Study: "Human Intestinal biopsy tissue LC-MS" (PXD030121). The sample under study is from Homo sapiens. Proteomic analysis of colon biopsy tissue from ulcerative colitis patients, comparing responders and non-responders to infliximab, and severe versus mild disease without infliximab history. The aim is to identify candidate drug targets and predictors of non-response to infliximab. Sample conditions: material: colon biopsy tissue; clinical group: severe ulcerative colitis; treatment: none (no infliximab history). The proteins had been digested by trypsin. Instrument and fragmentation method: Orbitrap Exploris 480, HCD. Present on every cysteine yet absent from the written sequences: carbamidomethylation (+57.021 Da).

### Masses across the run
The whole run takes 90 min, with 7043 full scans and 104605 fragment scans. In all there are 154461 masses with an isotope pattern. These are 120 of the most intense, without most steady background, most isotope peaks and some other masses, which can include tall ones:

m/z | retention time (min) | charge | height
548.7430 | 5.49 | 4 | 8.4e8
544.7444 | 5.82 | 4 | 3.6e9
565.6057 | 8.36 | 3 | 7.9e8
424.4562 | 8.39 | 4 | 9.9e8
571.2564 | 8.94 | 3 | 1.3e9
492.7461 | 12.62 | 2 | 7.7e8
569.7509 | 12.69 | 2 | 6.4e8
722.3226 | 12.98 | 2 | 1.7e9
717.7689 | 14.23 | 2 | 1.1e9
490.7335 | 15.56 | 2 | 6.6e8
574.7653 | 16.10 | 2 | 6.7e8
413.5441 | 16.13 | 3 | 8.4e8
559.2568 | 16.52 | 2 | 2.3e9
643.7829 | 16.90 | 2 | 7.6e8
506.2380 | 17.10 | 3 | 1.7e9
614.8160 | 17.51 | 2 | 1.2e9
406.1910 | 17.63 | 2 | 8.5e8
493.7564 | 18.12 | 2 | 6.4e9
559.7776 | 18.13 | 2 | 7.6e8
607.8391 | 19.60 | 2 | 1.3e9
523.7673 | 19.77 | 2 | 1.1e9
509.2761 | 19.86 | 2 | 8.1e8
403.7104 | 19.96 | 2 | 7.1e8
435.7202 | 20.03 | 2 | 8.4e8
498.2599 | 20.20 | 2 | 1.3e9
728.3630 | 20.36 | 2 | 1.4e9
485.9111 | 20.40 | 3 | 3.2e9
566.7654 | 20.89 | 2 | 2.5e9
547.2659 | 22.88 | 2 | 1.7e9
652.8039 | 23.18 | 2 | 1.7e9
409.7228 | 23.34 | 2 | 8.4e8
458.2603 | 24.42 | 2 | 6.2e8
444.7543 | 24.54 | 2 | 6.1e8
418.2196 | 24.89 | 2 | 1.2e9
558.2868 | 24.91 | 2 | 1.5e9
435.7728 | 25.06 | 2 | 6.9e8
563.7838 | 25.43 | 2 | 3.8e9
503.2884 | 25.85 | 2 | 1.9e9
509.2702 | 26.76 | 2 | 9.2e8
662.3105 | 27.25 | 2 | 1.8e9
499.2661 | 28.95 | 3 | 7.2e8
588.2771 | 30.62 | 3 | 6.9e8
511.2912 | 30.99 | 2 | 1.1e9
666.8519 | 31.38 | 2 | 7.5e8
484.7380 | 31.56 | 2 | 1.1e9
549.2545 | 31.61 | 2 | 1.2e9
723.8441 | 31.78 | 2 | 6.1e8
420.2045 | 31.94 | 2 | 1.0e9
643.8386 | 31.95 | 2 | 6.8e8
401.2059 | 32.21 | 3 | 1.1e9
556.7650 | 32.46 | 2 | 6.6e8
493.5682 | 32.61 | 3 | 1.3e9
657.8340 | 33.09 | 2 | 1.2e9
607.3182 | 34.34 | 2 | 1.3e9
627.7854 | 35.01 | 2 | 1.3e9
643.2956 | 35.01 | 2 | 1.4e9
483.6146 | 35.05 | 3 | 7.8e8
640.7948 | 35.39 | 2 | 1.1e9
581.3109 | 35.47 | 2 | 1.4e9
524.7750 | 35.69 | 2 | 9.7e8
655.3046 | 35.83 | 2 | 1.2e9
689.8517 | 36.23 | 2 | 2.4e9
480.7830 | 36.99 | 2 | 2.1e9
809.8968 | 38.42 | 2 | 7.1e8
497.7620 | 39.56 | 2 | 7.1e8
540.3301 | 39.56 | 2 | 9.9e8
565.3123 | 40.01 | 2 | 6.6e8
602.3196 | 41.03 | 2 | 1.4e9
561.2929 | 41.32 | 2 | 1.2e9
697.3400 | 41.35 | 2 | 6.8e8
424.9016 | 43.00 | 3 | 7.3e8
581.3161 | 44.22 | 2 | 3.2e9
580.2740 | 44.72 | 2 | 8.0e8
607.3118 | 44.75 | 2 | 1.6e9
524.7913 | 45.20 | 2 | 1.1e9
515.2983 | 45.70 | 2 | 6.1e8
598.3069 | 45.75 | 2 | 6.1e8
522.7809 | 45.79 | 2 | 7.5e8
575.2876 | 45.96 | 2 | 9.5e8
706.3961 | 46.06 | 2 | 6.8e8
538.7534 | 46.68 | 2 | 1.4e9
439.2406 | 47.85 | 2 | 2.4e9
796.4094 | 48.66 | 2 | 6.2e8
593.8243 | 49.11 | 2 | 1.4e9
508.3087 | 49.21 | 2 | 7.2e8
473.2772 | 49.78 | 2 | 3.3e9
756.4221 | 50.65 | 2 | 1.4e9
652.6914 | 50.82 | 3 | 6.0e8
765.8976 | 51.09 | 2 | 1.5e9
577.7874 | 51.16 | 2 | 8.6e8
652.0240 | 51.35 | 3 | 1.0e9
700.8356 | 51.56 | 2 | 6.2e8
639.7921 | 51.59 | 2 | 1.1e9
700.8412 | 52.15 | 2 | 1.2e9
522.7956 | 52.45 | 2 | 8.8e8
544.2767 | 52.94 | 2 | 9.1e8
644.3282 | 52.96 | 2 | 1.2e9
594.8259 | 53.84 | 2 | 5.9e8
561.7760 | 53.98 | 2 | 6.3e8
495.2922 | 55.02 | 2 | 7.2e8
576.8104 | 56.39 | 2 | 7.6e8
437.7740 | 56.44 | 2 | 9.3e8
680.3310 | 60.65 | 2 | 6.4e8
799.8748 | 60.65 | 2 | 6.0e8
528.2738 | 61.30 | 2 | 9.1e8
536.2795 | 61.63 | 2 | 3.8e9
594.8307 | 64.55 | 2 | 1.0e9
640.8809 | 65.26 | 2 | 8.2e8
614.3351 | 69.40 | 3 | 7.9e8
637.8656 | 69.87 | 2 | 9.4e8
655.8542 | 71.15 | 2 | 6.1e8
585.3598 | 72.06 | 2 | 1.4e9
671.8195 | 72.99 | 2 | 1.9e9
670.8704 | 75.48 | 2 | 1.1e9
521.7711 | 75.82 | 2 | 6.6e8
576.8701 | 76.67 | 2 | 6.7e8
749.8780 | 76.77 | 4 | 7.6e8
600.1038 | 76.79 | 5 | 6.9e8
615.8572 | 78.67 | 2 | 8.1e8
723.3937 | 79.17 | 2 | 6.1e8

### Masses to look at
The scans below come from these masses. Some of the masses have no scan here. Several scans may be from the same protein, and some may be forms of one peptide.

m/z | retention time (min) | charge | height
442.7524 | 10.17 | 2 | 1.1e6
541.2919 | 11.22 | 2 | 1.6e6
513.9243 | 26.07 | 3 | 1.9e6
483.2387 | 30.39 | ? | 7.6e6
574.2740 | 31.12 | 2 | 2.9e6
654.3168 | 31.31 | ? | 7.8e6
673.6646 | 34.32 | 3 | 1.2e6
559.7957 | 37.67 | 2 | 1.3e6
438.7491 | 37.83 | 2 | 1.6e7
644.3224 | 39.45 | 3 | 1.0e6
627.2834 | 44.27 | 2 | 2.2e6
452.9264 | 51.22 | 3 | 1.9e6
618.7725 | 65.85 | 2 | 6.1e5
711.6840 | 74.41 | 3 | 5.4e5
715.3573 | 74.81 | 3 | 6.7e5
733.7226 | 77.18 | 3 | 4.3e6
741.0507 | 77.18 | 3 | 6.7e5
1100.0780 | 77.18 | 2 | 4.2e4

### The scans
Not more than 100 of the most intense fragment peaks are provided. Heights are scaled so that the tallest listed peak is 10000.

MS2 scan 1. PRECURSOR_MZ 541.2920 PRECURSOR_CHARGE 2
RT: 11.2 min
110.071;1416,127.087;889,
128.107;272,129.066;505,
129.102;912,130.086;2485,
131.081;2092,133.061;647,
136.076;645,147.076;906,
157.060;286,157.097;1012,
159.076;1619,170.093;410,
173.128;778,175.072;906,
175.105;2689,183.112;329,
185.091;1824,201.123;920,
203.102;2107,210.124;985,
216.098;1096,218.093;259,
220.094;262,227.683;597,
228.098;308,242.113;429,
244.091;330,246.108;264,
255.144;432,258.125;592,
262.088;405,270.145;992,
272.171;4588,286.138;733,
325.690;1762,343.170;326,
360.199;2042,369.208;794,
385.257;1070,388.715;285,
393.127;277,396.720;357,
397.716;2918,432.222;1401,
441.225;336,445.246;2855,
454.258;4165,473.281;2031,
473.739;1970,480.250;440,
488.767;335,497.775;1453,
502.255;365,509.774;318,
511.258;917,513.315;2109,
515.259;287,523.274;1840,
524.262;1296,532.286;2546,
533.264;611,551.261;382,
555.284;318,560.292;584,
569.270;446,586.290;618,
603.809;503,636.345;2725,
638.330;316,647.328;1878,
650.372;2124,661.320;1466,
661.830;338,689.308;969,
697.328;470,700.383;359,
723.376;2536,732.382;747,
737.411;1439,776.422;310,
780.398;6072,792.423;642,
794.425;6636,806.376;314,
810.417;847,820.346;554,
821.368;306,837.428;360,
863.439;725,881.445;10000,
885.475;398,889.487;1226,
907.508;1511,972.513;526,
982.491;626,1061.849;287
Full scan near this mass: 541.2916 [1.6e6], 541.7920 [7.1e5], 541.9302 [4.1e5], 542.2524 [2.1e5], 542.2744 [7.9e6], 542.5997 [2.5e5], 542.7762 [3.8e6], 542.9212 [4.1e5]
Proposed sequence: SSLGSHQLPR
ID confidence: 99%
Interpreted peaks: 110.071: imm(H) | 147.076: a2 | 157.060: b2-H2O | 175.072: b2 | 255.144: y2-NH3 | 270.145: b3-H2O | 272.171: y2 | 325.690: y5++ | 360.199: y6-H2O++ | 369.208: y6++ | 385.257: y3 | 388.715: y7-H2O++ | 397.716: y7++ | 445.246: y8-H2O++ | 454.258: y8++ | 488.767: y9-H2O++ | 497.775: y9++ | 513.315: y4 | 532.286: prec-H2O++ | 551.261: b6-H2O | 569.270: b6 | 650.372: y5 | 697.328: b7 | 737.411: y6 | 776.422: y7-H2O | 794.425: y7 | 810.417: b8 | 889.487: y8-H2O | 907.508: y8
Apparently also in the isolation window: TTTGSYIANR (2+), giving 203.102: b2 | 473.281: y4 | 636.345: y5 | 723.376: y6 | 780.398: y7 | 881.445: y8 | 982.491: y9

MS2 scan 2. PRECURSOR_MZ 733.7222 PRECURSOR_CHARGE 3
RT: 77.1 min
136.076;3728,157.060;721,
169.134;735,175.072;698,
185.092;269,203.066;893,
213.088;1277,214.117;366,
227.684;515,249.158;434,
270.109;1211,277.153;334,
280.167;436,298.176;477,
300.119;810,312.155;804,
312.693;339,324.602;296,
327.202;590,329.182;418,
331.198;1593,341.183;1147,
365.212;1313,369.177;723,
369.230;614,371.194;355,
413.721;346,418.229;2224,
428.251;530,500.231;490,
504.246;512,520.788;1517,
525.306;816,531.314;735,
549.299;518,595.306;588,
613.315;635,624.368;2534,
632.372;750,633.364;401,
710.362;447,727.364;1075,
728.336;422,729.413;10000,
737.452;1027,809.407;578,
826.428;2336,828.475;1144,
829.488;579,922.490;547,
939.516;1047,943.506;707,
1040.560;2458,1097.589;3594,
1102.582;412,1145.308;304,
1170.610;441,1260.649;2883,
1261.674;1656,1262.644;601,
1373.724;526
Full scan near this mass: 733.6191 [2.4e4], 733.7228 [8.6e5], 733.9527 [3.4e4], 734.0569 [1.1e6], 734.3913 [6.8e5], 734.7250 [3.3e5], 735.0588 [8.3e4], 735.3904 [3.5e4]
Proposed sequence: SDPVTLNVLYGPDVPTISPSK
ID confidence: 99%
Interpreted peaks: 136.076: imm(Y) | 175.072: a2 | 185.092: internal-SP | 203.066: b2 | 213.088: internal-DP | 214.117: internal-NV | 249.158: internal-LY-CO | 270.109: internal-GPD | 277.153: internal-LY | 280.167: internal-PVT-H2O | 298.176: internal-PVT | 300.119: b3 | 312.155: internal-DPV | 327.202: internal-LNV | 329.182: internal-TLN | 331.198: y3 | 365.212: y7++ | 369.177: internal-GPDV | 418.229: y4 | 428.251: internal-VTLN | 500.231: b5 | 520.788: y10++ | 525.306: internal-PVTLN | 531.314: y5 | 549.299: y11++ | 595.306: b6-H2O | 613.315: b6 | 624.368: internal-PVTLNV | 632.372: y6 | 727.364: b7 | 729.413: y7 | 809.407: b8-NH3 | 826.428: b8 | 828.475: y8 | 922.490: b9-NH3 | 939.516: b9 | 943.506: y9 | 1040.560: y10 | 1097.589: y11 | 1102.582: b10 | 1260.649: y12 | 1373.724: y13

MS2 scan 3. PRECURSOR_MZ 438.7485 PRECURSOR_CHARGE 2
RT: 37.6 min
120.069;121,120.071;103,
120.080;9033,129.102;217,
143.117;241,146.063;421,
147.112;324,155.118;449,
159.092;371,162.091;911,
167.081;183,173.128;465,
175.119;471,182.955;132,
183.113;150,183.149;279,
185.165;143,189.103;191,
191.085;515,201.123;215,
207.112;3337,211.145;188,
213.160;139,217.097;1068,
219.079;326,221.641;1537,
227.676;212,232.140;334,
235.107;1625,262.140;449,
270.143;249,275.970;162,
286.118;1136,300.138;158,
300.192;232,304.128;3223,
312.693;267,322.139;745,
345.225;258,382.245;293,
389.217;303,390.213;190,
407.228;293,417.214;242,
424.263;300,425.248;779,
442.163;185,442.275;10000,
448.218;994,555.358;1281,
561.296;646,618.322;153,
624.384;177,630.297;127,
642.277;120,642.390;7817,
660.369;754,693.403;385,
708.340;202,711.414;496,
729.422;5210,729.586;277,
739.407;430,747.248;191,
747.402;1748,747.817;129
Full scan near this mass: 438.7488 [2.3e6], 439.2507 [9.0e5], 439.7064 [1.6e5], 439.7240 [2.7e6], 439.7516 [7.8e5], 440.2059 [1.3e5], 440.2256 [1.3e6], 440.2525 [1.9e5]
Proposed sequence: FSSLPLGR
ID confidence: 99%
Interpreted peaks: 120.080: imm(F) | 173.128: internal-SL-CO | 175.119: y1 | 183.113: internal-SL-H2O | 183.149: internal-LP-CO | 201.123: internal-SL | 207.112: a2 | 211.145: internal-LP | 217.097: b2-H2O | 221.641: y4++ | 232.140: y2 | 235.107: b2 | 304.128: b3-H2O | 312.693: y6-H2O++ | 322.139: b3 | 345.225: y3 | 417.214: b4-H2O | 424.263: y4-H2O | 425.248: y4-NH3 | 442.275: y4 | 555.358: y5 | 624.384: y6-H2O | 642.390: y6 | 711.414: y7-H2O | 729.422: y7

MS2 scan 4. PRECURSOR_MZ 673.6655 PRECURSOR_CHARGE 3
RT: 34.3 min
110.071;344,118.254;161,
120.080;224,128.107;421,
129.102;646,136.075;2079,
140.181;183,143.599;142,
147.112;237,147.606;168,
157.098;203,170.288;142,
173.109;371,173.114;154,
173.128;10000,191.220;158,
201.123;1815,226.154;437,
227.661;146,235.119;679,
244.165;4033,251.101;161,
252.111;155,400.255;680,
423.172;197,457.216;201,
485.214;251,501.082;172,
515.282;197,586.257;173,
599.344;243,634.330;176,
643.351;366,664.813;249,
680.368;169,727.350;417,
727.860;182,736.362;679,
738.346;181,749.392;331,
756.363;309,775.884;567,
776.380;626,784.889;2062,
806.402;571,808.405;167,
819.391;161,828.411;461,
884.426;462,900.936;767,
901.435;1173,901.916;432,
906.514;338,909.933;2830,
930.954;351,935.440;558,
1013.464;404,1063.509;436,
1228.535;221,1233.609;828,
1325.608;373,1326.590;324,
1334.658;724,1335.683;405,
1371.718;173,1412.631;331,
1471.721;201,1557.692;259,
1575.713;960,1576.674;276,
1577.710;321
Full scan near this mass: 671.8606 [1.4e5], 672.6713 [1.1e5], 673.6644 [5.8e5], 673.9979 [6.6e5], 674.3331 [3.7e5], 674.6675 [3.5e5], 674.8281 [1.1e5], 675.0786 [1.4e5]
Proposed sequence: SIYSPHTGIQEYQDGVPK
ID confidence: 99%
Interpreted peaks: 110.071: imm(H) | 129.102: y1-H2O | 136.075: imm(Y) | 147.112: y1 | 157.098: internal-GV | 173.128: a2 | 201.123: b2 | 226.154: y2-H2O | 235.119: internal-PH | 244.165: y2 | 251.101: internal-YS | 400.255: y4 | 485.214: internal-YSPH | 515.282: y5 | 634.330: internal-PHTGIQ | 643.351: y6 | 727.350: y13-H2O++ | 736.362: y13++ | 775.884: y14-H2O++ | 776.380: y14-NH3++ | 784.889: y14++ | 806.402: y7 | 819.391: y15-H2O++ | 828.411: y15++ | 900.936: y16-H2O++ | 901.435: y16-NH3++ | 909.933: y16++ | 935.440: y8 | 1063.509: y9 | 1233.609: y11 | 1334.658: y12 | 1471.721: y13

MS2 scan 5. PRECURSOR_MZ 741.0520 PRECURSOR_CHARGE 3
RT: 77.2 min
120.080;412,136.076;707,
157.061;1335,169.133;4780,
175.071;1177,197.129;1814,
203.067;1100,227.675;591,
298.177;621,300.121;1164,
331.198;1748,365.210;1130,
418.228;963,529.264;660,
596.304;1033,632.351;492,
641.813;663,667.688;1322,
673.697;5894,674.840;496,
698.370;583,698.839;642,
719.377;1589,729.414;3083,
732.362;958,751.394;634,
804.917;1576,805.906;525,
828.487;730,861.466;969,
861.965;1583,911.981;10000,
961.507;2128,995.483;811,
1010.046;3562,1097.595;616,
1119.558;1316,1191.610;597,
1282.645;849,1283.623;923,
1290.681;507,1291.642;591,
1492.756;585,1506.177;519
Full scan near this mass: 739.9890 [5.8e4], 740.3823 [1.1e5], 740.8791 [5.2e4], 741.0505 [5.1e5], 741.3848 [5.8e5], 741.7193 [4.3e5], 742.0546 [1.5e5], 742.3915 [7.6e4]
Against scan 2, this peptide measures about 21.99 Da heavier. Shared peaks include scan 2's b2, b3, y3, y4, y7, y7++ and y8. Moved by the same mass: that scan's y11 to 1119.558, y12 to 1282.645.
Proposed sequence: SDPVTLNVLYGPDVPTISPSK with a sodium ion in place of a proton (+21.982 Da); the site is not settled
ID confidence: 90%
Interpreted peaks: 136.076: imm(Y) | 169.133: internal-PV-CO | 175.071: a2 | 197.129: internal-PV | 203.067: b2 | 298.177: internal-PVT | 300.121: b3 | 331.198: y3 | 365.210: y7++ | 418.228: y4 | 632.351: y6 | 641.813: y12++ | 673.697: y19+++ | 698.370: y13++ | 729.414: y7 | 804.917: y15++ | 828.487: y8 | 861.466: y16++ | 861.965: y16++ 13C | 911.981: y17++ | 961.507: y18++ | 1010.046: y19++ | 1119.558: y11 | 1282.645: y12 | 1492.756: b14

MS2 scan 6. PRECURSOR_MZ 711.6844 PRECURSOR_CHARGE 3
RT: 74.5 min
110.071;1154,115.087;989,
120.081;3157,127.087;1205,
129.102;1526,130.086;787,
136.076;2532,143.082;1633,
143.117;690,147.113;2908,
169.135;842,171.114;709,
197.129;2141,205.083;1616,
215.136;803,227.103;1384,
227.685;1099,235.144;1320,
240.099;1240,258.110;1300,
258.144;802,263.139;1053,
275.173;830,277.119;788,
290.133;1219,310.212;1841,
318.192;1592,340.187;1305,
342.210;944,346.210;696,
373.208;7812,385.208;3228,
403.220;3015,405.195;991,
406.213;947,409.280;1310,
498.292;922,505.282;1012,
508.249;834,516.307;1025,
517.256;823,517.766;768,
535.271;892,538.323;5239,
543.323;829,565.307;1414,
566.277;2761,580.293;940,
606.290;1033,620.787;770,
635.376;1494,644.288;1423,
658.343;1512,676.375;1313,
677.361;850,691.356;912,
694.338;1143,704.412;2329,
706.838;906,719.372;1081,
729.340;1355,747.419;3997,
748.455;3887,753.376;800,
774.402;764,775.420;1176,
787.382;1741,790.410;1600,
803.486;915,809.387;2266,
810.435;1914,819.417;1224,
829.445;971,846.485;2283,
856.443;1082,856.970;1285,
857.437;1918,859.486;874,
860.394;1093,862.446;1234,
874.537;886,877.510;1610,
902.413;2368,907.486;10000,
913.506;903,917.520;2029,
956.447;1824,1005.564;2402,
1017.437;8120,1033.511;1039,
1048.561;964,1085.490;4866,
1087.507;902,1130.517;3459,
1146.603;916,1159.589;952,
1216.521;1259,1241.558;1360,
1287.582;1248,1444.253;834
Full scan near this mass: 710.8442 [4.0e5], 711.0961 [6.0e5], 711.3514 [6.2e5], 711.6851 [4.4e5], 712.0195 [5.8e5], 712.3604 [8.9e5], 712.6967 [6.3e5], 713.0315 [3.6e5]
Proposed sequence: VHVTQEDFEMAVAK[+43.0058]VMQK
ID confidence: 90%
Interpreted peaks: 110.071: imm(H) | 120.081: imm(F) | 129.102: y1-H2O | 130.086: y1-NH3 | 147.113: y1 | 258.144: y2-NH3 | 275.173: y2 | 318.192: b3-H2O | 405.195: b7++ | 406.213: y3 | 505.282: y4 | 565.307: b5 | 580.293: y10-H2O++ | 644.288: b11++ | 676.375: y5 | 694.338: b6 | 729.340: b13++ | 747.419: y6 | 809.387: b7 | 829.445: y7-NH3 | 846.485: y7 | 917.520: y8 | 956.447: b8 | 1048.561: y9 | 1085.490: b9 | 1159.589: y10-H2O | 1216.521: b10 | 1287.582: b11

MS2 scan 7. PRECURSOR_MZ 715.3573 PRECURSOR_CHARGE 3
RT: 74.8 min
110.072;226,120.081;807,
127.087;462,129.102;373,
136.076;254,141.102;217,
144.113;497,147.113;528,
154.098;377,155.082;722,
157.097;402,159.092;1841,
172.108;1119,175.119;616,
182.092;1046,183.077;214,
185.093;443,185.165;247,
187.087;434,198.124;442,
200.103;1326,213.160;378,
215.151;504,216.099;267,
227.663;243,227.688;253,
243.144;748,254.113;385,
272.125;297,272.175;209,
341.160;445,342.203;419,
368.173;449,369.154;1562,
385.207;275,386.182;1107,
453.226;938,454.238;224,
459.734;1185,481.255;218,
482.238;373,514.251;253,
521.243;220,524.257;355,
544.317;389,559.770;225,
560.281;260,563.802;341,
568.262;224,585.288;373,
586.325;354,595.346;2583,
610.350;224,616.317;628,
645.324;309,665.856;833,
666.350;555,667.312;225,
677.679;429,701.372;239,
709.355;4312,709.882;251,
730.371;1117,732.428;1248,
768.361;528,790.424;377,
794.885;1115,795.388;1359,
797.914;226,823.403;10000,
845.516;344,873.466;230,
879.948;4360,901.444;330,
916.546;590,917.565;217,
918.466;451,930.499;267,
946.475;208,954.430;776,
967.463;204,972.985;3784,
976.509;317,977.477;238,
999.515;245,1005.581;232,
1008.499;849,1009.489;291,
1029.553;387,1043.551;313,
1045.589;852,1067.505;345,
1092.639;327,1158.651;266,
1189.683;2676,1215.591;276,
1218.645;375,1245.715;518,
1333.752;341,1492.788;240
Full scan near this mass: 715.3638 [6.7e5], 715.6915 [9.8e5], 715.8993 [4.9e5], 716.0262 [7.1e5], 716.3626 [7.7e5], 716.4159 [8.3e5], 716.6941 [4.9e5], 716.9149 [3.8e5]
Proposed sequence: QAWLGEEVLAEPRPDMFR
ID confidence: 99%
Interpreted peaks: 120.081: imm(F) | 159.092: imm(W) | 172.108: a2 | 175.119: y1 | 182.092: b2-H2O | 183.077: b2-NH3 | 185.165: internal-VL-CO | 200.103: b2 | 213.160: internal-VL | 342.203: internal-EVL | 368.173: b3-H2O | 369.154: b3-NH3 | 386.182: b3 | 453.226: y3 | 454.238: internal-AEPR | 459.734: y7++ | 481.255: b4-H2O | 482.238: b4-NH3 | 524.257: y8++ | 559.770: y9++ | 568.262: y4 | 616.317: y10++ | 665.856: y11++ | 667.312: b6-H2O | 709.355: prec-H2O+++ | 730.371: y12++ | 794.885: y13++ | 795.388: y13++ 13C | 823.403: y14++ | 879.948: y15++ | 901.444: y7-NH3 | 918.466: y7 | 972.985: y16++ | 999.515: y17-H2O++ | 1008.499: y17++ | 1009.489: b9-NH3

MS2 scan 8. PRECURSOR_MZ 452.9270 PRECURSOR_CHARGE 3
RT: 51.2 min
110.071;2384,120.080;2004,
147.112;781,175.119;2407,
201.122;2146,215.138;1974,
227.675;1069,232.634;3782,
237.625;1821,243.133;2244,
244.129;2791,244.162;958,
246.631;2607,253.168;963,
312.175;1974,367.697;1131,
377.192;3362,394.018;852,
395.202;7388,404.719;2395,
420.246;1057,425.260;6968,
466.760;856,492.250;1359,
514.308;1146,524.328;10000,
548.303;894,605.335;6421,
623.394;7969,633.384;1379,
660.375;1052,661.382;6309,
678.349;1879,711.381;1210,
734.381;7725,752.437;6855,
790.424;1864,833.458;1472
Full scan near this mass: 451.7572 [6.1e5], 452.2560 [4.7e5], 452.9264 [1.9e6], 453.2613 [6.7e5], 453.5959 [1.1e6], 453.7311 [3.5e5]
Proposed sequence: HGLSPLEVVLHR
ID confidence: 99%
Interpreted peaks: 110.071: imm(H) | 175.119: y1 | 201.122: internal-LS | 215.138: internal-LE-CO | 237.625: b5-H2O++ | 243.133: internal-LE | 246.631: b5++ | 312.175: y2 | 367.697: b7++ | 377.192: b4-H2O | 395.202: b4 | 425.260: y3 | 466.760: b9++ | 492.250: b5 | 524.328: y4 | 605.335: b6 | 623.394: y5 | 734.381: b7 | 752.437: y6 | 833.458: b8

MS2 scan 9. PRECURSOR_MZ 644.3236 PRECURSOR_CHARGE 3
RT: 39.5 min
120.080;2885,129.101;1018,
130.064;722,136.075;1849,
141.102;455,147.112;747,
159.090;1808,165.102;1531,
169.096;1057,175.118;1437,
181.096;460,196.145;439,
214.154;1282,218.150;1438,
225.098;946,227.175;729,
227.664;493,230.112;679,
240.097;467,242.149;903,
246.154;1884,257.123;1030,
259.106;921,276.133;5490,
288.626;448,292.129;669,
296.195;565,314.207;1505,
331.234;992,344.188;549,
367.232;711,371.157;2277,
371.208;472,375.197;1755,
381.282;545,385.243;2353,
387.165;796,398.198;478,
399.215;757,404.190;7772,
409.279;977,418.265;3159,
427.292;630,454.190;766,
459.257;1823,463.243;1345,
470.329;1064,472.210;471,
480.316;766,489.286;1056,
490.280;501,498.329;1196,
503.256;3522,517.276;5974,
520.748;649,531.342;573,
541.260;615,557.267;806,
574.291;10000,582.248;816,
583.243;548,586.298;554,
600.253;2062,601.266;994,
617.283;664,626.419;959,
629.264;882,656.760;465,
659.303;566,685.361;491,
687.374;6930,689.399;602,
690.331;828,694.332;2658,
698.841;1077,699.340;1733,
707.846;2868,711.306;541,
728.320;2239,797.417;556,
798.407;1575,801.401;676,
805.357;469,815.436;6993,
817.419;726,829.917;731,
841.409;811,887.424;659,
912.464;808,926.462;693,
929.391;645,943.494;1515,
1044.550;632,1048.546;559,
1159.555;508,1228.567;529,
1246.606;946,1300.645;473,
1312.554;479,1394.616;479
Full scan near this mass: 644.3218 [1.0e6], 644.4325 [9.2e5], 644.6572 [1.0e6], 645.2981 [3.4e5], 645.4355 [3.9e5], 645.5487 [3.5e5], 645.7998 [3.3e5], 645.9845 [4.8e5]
Proposed sequence: FQQIPASDTQQLAQEAR
ID confidence: 99%
Interpreted peaks: 120.080: imm(F) | 141.102: internal-PA-CO | 169.096: internal-PA | 175.118: y1 | 214.154: internal-QI-CO | 230.112: internal-TQ | 242.149: internal-QI | 246.154: y2 | 257.123: internal-QQ | 259.106: b2-NH3 | 276.133: b2 | 344.188: y6++ | 371.157: internal-PASD | 375.197: y3 | 387.165: b3-NH3 | 399.215: y7-H2O++ | 404.190: b3 | 463.243: y8-H2O++ | 503.256: y4 | 517.276: b4 | 557.267: y5-NH3 | 574.291: y5 | 685.361: b6 | 687.374: y6 | 698.841: y13-H2O++ | 699.340: y13-NH3++ | 707.846: y13++ | 797.417: y7-H2O | 798.407: y7-NH3 | 815.436: y7 | 887.424: b8 | 926.462: y8-NH3 | 943.494: y8 | 1044.550: y9 | 1159.555: y10 | 1246.606: y11

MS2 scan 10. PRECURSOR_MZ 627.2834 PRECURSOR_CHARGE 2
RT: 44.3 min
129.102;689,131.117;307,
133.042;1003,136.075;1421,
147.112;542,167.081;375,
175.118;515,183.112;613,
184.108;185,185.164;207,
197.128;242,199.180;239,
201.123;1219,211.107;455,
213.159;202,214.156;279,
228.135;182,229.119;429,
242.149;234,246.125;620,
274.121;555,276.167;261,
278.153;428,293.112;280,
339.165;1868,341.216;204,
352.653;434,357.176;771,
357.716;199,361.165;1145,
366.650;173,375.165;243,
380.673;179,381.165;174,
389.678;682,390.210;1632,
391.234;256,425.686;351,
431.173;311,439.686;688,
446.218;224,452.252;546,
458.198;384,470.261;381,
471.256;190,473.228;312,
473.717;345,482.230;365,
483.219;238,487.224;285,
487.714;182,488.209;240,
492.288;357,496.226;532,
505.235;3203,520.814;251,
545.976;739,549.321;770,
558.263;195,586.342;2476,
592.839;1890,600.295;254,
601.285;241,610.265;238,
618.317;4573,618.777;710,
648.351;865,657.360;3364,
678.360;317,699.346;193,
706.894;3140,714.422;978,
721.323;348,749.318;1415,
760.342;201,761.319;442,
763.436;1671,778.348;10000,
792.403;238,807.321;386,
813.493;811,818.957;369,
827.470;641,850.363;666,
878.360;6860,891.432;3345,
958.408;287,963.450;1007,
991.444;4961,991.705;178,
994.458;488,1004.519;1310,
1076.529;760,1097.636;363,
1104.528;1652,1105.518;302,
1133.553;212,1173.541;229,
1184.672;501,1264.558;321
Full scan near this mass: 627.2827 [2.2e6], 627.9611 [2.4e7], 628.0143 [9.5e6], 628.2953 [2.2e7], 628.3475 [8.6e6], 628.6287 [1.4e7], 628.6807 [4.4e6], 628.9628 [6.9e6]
Proposed sequence: QMDSNWTLMK
ID confidence: 90%
Interpreted peaks: 129.102: y1-H2O | 147.112: y1 | 278.153: y2 | 391.234: y3 | 492.288: y4 | 618.777: prec-NH3++ | 678.360: y5 | 792.403: y6 | 958.408: b8-H2O | 994.458: y8
Apparently also in the isolation window: ADRDQYELLCLDNTR (3+), giving 175.118: y1 | 276.167: y2 | 390.210: y3 | 458.198: b4 | 505.235: y4 | 618.317: y5 | 749.318: b6 | 778.348: y6 | 878.360: b7 | 891.432: y7 | 991.444: b8 | 1004.519: y8 | 1104.528: b9 | 1133.553: y9 | 1264.558: b10

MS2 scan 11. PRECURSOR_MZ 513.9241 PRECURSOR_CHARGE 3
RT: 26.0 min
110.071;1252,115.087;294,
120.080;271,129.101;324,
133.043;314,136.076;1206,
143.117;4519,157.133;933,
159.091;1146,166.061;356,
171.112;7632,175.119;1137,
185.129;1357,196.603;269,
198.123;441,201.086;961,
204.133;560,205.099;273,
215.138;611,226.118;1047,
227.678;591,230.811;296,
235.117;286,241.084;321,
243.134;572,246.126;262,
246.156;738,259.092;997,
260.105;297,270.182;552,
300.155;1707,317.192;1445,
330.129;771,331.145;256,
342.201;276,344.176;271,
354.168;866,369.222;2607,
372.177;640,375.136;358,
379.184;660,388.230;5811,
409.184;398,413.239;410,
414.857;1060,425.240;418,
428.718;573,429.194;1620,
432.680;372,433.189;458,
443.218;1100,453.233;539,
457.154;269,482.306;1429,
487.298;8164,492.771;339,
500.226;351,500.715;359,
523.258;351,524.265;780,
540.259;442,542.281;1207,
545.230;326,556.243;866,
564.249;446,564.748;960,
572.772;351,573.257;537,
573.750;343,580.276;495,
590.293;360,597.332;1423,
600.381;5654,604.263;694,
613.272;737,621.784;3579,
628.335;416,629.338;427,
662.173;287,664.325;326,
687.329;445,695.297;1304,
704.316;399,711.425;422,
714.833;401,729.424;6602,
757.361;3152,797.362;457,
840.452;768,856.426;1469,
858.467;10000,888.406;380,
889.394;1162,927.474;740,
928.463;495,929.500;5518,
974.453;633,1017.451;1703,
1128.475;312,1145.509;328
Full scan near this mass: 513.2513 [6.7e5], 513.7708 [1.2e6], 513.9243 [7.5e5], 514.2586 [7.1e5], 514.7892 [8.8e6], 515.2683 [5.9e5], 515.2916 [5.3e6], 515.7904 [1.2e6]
Proposed sequence: LAIPQQSDFHNNR
ID confidence: 90%
Interpreted peaks: 110.071: imm(H) | 120.080: imm(F) | 157.133: a2 | 175.119: y1 | 185.129: b2 | 414.857: y10+++ | 500.226: y8-H2O++ | 500.715: y8-NH3++ | 540.259: y4 | 564.249: y9-H2O++ | 564.748: y9-NH3++ | 573.257: y9++ | 613.272: y10-NH3++ | 621.784: y10++ | 687.329: y5 | 889.394: y7 | 1017.451: y8 | 1128.475: y9-NH3 | 1145.509: y9
Apparently also in the isolation window: VAEELVAAAR (2+), giving 171.112: b2 | 246.156: y2 | 300.155: b3 | 317.192: y3 | 388.230: y4 | 487.298: y5 | 542.281: b5 | 600.381: y6 | 729.424: y7 | 858.467: y8 | 929.500: y9

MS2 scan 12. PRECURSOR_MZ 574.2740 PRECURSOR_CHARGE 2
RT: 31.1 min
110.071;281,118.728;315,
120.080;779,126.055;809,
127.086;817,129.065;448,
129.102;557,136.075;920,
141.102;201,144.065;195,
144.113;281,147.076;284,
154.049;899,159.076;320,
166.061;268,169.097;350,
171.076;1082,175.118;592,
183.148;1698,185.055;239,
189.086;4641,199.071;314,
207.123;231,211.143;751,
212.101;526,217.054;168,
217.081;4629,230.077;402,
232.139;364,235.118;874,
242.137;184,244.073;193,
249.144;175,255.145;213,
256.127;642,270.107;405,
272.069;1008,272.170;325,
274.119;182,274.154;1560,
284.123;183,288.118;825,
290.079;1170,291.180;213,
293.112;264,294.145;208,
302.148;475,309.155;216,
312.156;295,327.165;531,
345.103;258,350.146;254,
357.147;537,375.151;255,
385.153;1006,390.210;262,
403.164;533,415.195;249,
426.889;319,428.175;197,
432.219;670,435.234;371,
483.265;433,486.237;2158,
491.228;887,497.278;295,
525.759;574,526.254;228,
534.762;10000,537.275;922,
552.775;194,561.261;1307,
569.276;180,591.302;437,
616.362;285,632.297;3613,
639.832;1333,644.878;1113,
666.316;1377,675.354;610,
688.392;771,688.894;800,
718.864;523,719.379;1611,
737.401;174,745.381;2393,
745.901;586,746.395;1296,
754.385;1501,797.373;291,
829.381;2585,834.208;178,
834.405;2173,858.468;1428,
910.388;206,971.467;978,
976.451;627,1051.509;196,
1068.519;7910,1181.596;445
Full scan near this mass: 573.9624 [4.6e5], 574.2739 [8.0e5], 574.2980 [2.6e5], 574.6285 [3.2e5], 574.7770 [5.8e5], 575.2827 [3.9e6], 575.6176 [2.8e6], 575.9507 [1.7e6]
Proposed sequence: ECLLAEAEGR
ID confidence: 99%
Interpreted peaks: 175.118: y1 | 232.139: y2 | 272.069: b2-H2O | 290.079: b2 | 385.153: b3-H2O | 403.164: b3 | 415.195: y4-NH3 | 432.219: y4 | 561.261: y5 | 569.276: b5-H2O | 632.297: y6 | 745.381: y7 | 858.468: y8

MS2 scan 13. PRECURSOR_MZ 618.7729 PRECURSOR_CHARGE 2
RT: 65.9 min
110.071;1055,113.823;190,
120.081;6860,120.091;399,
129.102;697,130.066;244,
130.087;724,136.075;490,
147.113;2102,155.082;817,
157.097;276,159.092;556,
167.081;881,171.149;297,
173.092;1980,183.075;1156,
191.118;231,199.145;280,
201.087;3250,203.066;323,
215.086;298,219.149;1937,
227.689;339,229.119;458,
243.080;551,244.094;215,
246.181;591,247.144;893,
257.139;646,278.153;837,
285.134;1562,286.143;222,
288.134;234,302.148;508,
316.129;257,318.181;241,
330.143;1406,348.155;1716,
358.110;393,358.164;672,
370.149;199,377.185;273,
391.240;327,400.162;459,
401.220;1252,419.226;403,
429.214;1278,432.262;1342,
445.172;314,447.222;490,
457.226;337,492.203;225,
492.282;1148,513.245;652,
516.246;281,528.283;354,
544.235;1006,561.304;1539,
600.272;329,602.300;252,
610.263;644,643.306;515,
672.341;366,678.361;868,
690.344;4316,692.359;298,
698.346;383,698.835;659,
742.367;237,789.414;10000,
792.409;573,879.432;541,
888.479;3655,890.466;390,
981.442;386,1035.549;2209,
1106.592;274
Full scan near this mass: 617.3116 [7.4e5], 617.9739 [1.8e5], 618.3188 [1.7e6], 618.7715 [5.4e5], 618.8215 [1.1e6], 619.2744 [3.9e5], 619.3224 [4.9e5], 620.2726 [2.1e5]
Compared with scan 10, this peptide measures about 17.02 Da lighter. The peaks in common include scan 10's y1, y2, y3, y4, y5 and y6.
Proposed sequence: [-17.0265]-QMDSNWTLMK
ID confidence: 90%
Interpreted peaks: 129.102: y1-H2O | 130.087: y1-NH3 | 147.113: y1 | 159.092: imm(W) | 215.086: a2 | 243.080: b2 | 278.153: y2 | 358.110: b3 | 391.240: y3 | 492.282: y4 | 610.263: prec-NH3++ | 678.361: y5 | 792.409: y6 | 879.432: y7
Apparently also in the isolation window: EAFVVEEWVK (2+), giving 201.087: b2 | 246.181: y2 | 348.155: b3 | 432.262: y3 | 447.222: b4 | 561.304: y4 | 690.344: y5 | 789.414: y6 | 888.479: y7 | 1035.549: y8 | 1106.592: y9

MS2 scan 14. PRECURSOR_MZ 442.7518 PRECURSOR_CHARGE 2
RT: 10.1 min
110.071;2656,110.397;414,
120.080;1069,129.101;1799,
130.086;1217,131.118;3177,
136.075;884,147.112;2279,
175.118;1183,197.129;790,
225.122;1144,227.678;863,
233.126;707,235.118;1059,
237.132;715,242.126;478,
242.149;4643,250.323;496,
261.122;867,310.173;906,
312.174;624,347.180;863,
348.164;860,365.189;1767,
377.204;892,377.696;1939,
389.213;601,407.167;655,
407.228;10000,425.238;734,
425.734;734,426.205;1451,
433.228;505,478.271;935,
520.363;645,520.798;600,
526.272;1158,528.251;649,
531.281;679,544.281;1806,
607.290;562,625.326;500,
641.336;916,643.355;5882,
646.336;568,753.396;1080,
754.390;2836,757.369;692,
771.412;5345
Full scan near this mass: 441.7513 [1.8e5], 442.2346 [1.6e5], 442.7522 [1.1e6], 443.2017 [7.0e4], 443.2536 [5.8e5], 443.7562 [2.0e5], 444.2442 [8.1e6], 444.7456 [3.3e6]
Proposed sequence: IQVHPYK
ID confidence: 99%
Interpreted peaks: 110.071: imm(H) | 129.101: y1-H2O | 130.086: y1-NH3 | 136.075: imm(Y) | 147.112: y1 | 225.122: b2-NH3 | 233.126: internal-PY-CO | 235.118: internal-HP | 237.132: internal-VH | 242.149: b2 | 261.122: internal-PY | 310.173: y2 | 365.189: internal-QVH | 377.696: y6-NH3++ | 407.228: y3 | 478.271: b4 | 526.272: y4-H2O | 544.281: y4 | 643.355: y5 | 754.390: y6-NH3 | 771.412: y6

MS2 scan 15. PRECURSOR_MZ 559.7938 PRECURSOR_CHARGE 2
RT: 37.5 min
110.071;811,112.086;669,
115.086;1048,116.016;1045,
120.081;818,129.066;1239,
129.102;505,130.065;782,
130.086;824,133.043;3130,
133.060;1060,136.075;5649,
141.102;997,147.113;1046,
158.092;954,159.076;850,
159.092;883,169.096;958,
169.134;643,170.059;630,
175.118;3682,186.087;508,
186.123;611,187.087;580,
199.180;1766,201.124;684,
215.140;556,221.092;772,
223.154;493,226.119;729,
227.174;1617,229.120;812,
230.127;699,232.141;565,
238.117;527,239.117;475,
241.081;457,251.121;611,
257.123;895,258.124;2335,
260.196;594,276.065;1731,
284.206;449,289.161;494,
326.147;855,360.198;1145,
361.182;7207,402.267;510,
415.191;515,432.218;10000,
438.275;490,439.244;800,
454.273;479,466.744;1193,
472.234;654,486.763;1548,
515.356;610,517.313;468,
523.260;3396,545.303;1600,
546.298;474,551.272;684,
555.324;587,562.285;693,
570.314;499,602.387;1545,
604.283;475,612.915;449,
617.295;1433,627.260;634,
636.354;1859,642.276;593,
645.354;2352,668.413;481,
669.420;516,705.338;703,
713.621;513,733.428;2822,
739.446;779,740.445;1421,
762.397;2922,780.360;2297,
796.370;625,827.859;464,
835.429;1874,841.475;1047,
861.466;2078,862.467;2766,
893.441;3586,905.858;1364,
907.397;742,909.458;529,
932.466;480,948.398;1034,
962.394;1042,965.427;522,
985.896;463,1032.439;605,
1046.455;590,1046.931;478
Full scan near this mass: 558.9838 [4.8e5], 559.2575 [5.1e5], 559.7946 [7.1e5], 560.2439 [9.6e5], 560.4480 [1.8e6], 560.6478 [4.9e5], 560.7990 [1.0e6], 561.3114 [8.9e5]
Proposed sequence: AGQEMSLAALK
ID confidence: 90%
Interpreted peaks: 129.066: b2 | 129.102: y1-H2O | 130.086: y1-NH3 | 147.113: y1 | 239.117: b3-H2O | 257.123: b3 | 260.196: y2 | 402.267: y4 | 486.763: y9-H2O++ | 515.356: y5 | 602.387: y6 | 733.428: y7 | 862.467: y8
Apparently also in the isolation window: HIVIDGSNVAITHGLK (3+), giving 454.273: y4 | 555.324: y5 | 668.413: y6 | 739.446: y7

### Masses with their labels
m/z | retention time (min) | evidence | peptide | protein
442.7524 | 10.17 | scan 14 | IQVHPYK | XPNPEP1
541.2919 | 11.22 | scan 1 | SSLGSHQLPR | BAG3
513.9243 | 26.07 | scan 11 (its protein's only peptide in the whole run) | LAIPQQSDFHNNR | CSF1R (rests on one peptide)
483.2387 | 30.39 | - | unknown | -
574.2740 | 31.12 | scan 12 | ECLLAEAEGR | RGS14
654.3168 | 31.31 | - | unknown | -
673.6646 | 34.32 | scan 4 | SIYSPHTGIQEYQDGVPK | CPQ
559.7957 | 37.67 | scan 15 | AGQEMSLAALK | DCP1A
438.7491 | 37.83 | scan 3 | FSSLPLGR | NNMT
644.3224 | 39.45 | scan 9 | FQQIPASDTQQLAQEAR | RGS14
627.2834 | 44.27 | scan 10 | QMDSNWTLMK | XPNPEP1
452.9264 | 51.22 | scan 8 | HGLSPLEVVLHR | RGS14
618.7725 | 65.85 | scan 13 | [-17.0265]-QMDSNWTLMK | XPNPEP1
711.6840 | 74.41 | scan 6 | VHVTQEDFEMAVAK[+43.0058]VMQK | PSMC5
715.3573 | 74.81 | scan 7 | QAWLGEEVLAEPRPDMFR | RGS14
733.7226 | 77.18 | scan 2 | SDPVTLNVLYGPDVPTISPSK | CEACAM6
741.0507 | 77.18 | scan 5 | SDPVTLNVLYGPDVPTISPSK plus a sodium ion in place of a proton (+21.982 Da), site not determined | CEACAM6
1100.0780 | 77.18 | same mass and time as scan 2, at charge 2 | SDPVTLNVLYGPDVPTISPSK | CEACAM6

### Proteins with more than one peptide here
- Scans 7, 8, 9 and 12: 4 peptides of Regulator of G-protein signaling 14 (RGS14, O43566). These scans cover residues 103-119, 139-156, 182-191 and 407-418 of its 566 residues.
- Scans 10, 13 and 14: 2 peptides of Xaa-Pro aminopeptidase 1 (XPNPEP1, Q9NQW7). These scans cover residues 85-94 and 263-269 of its 623 residues.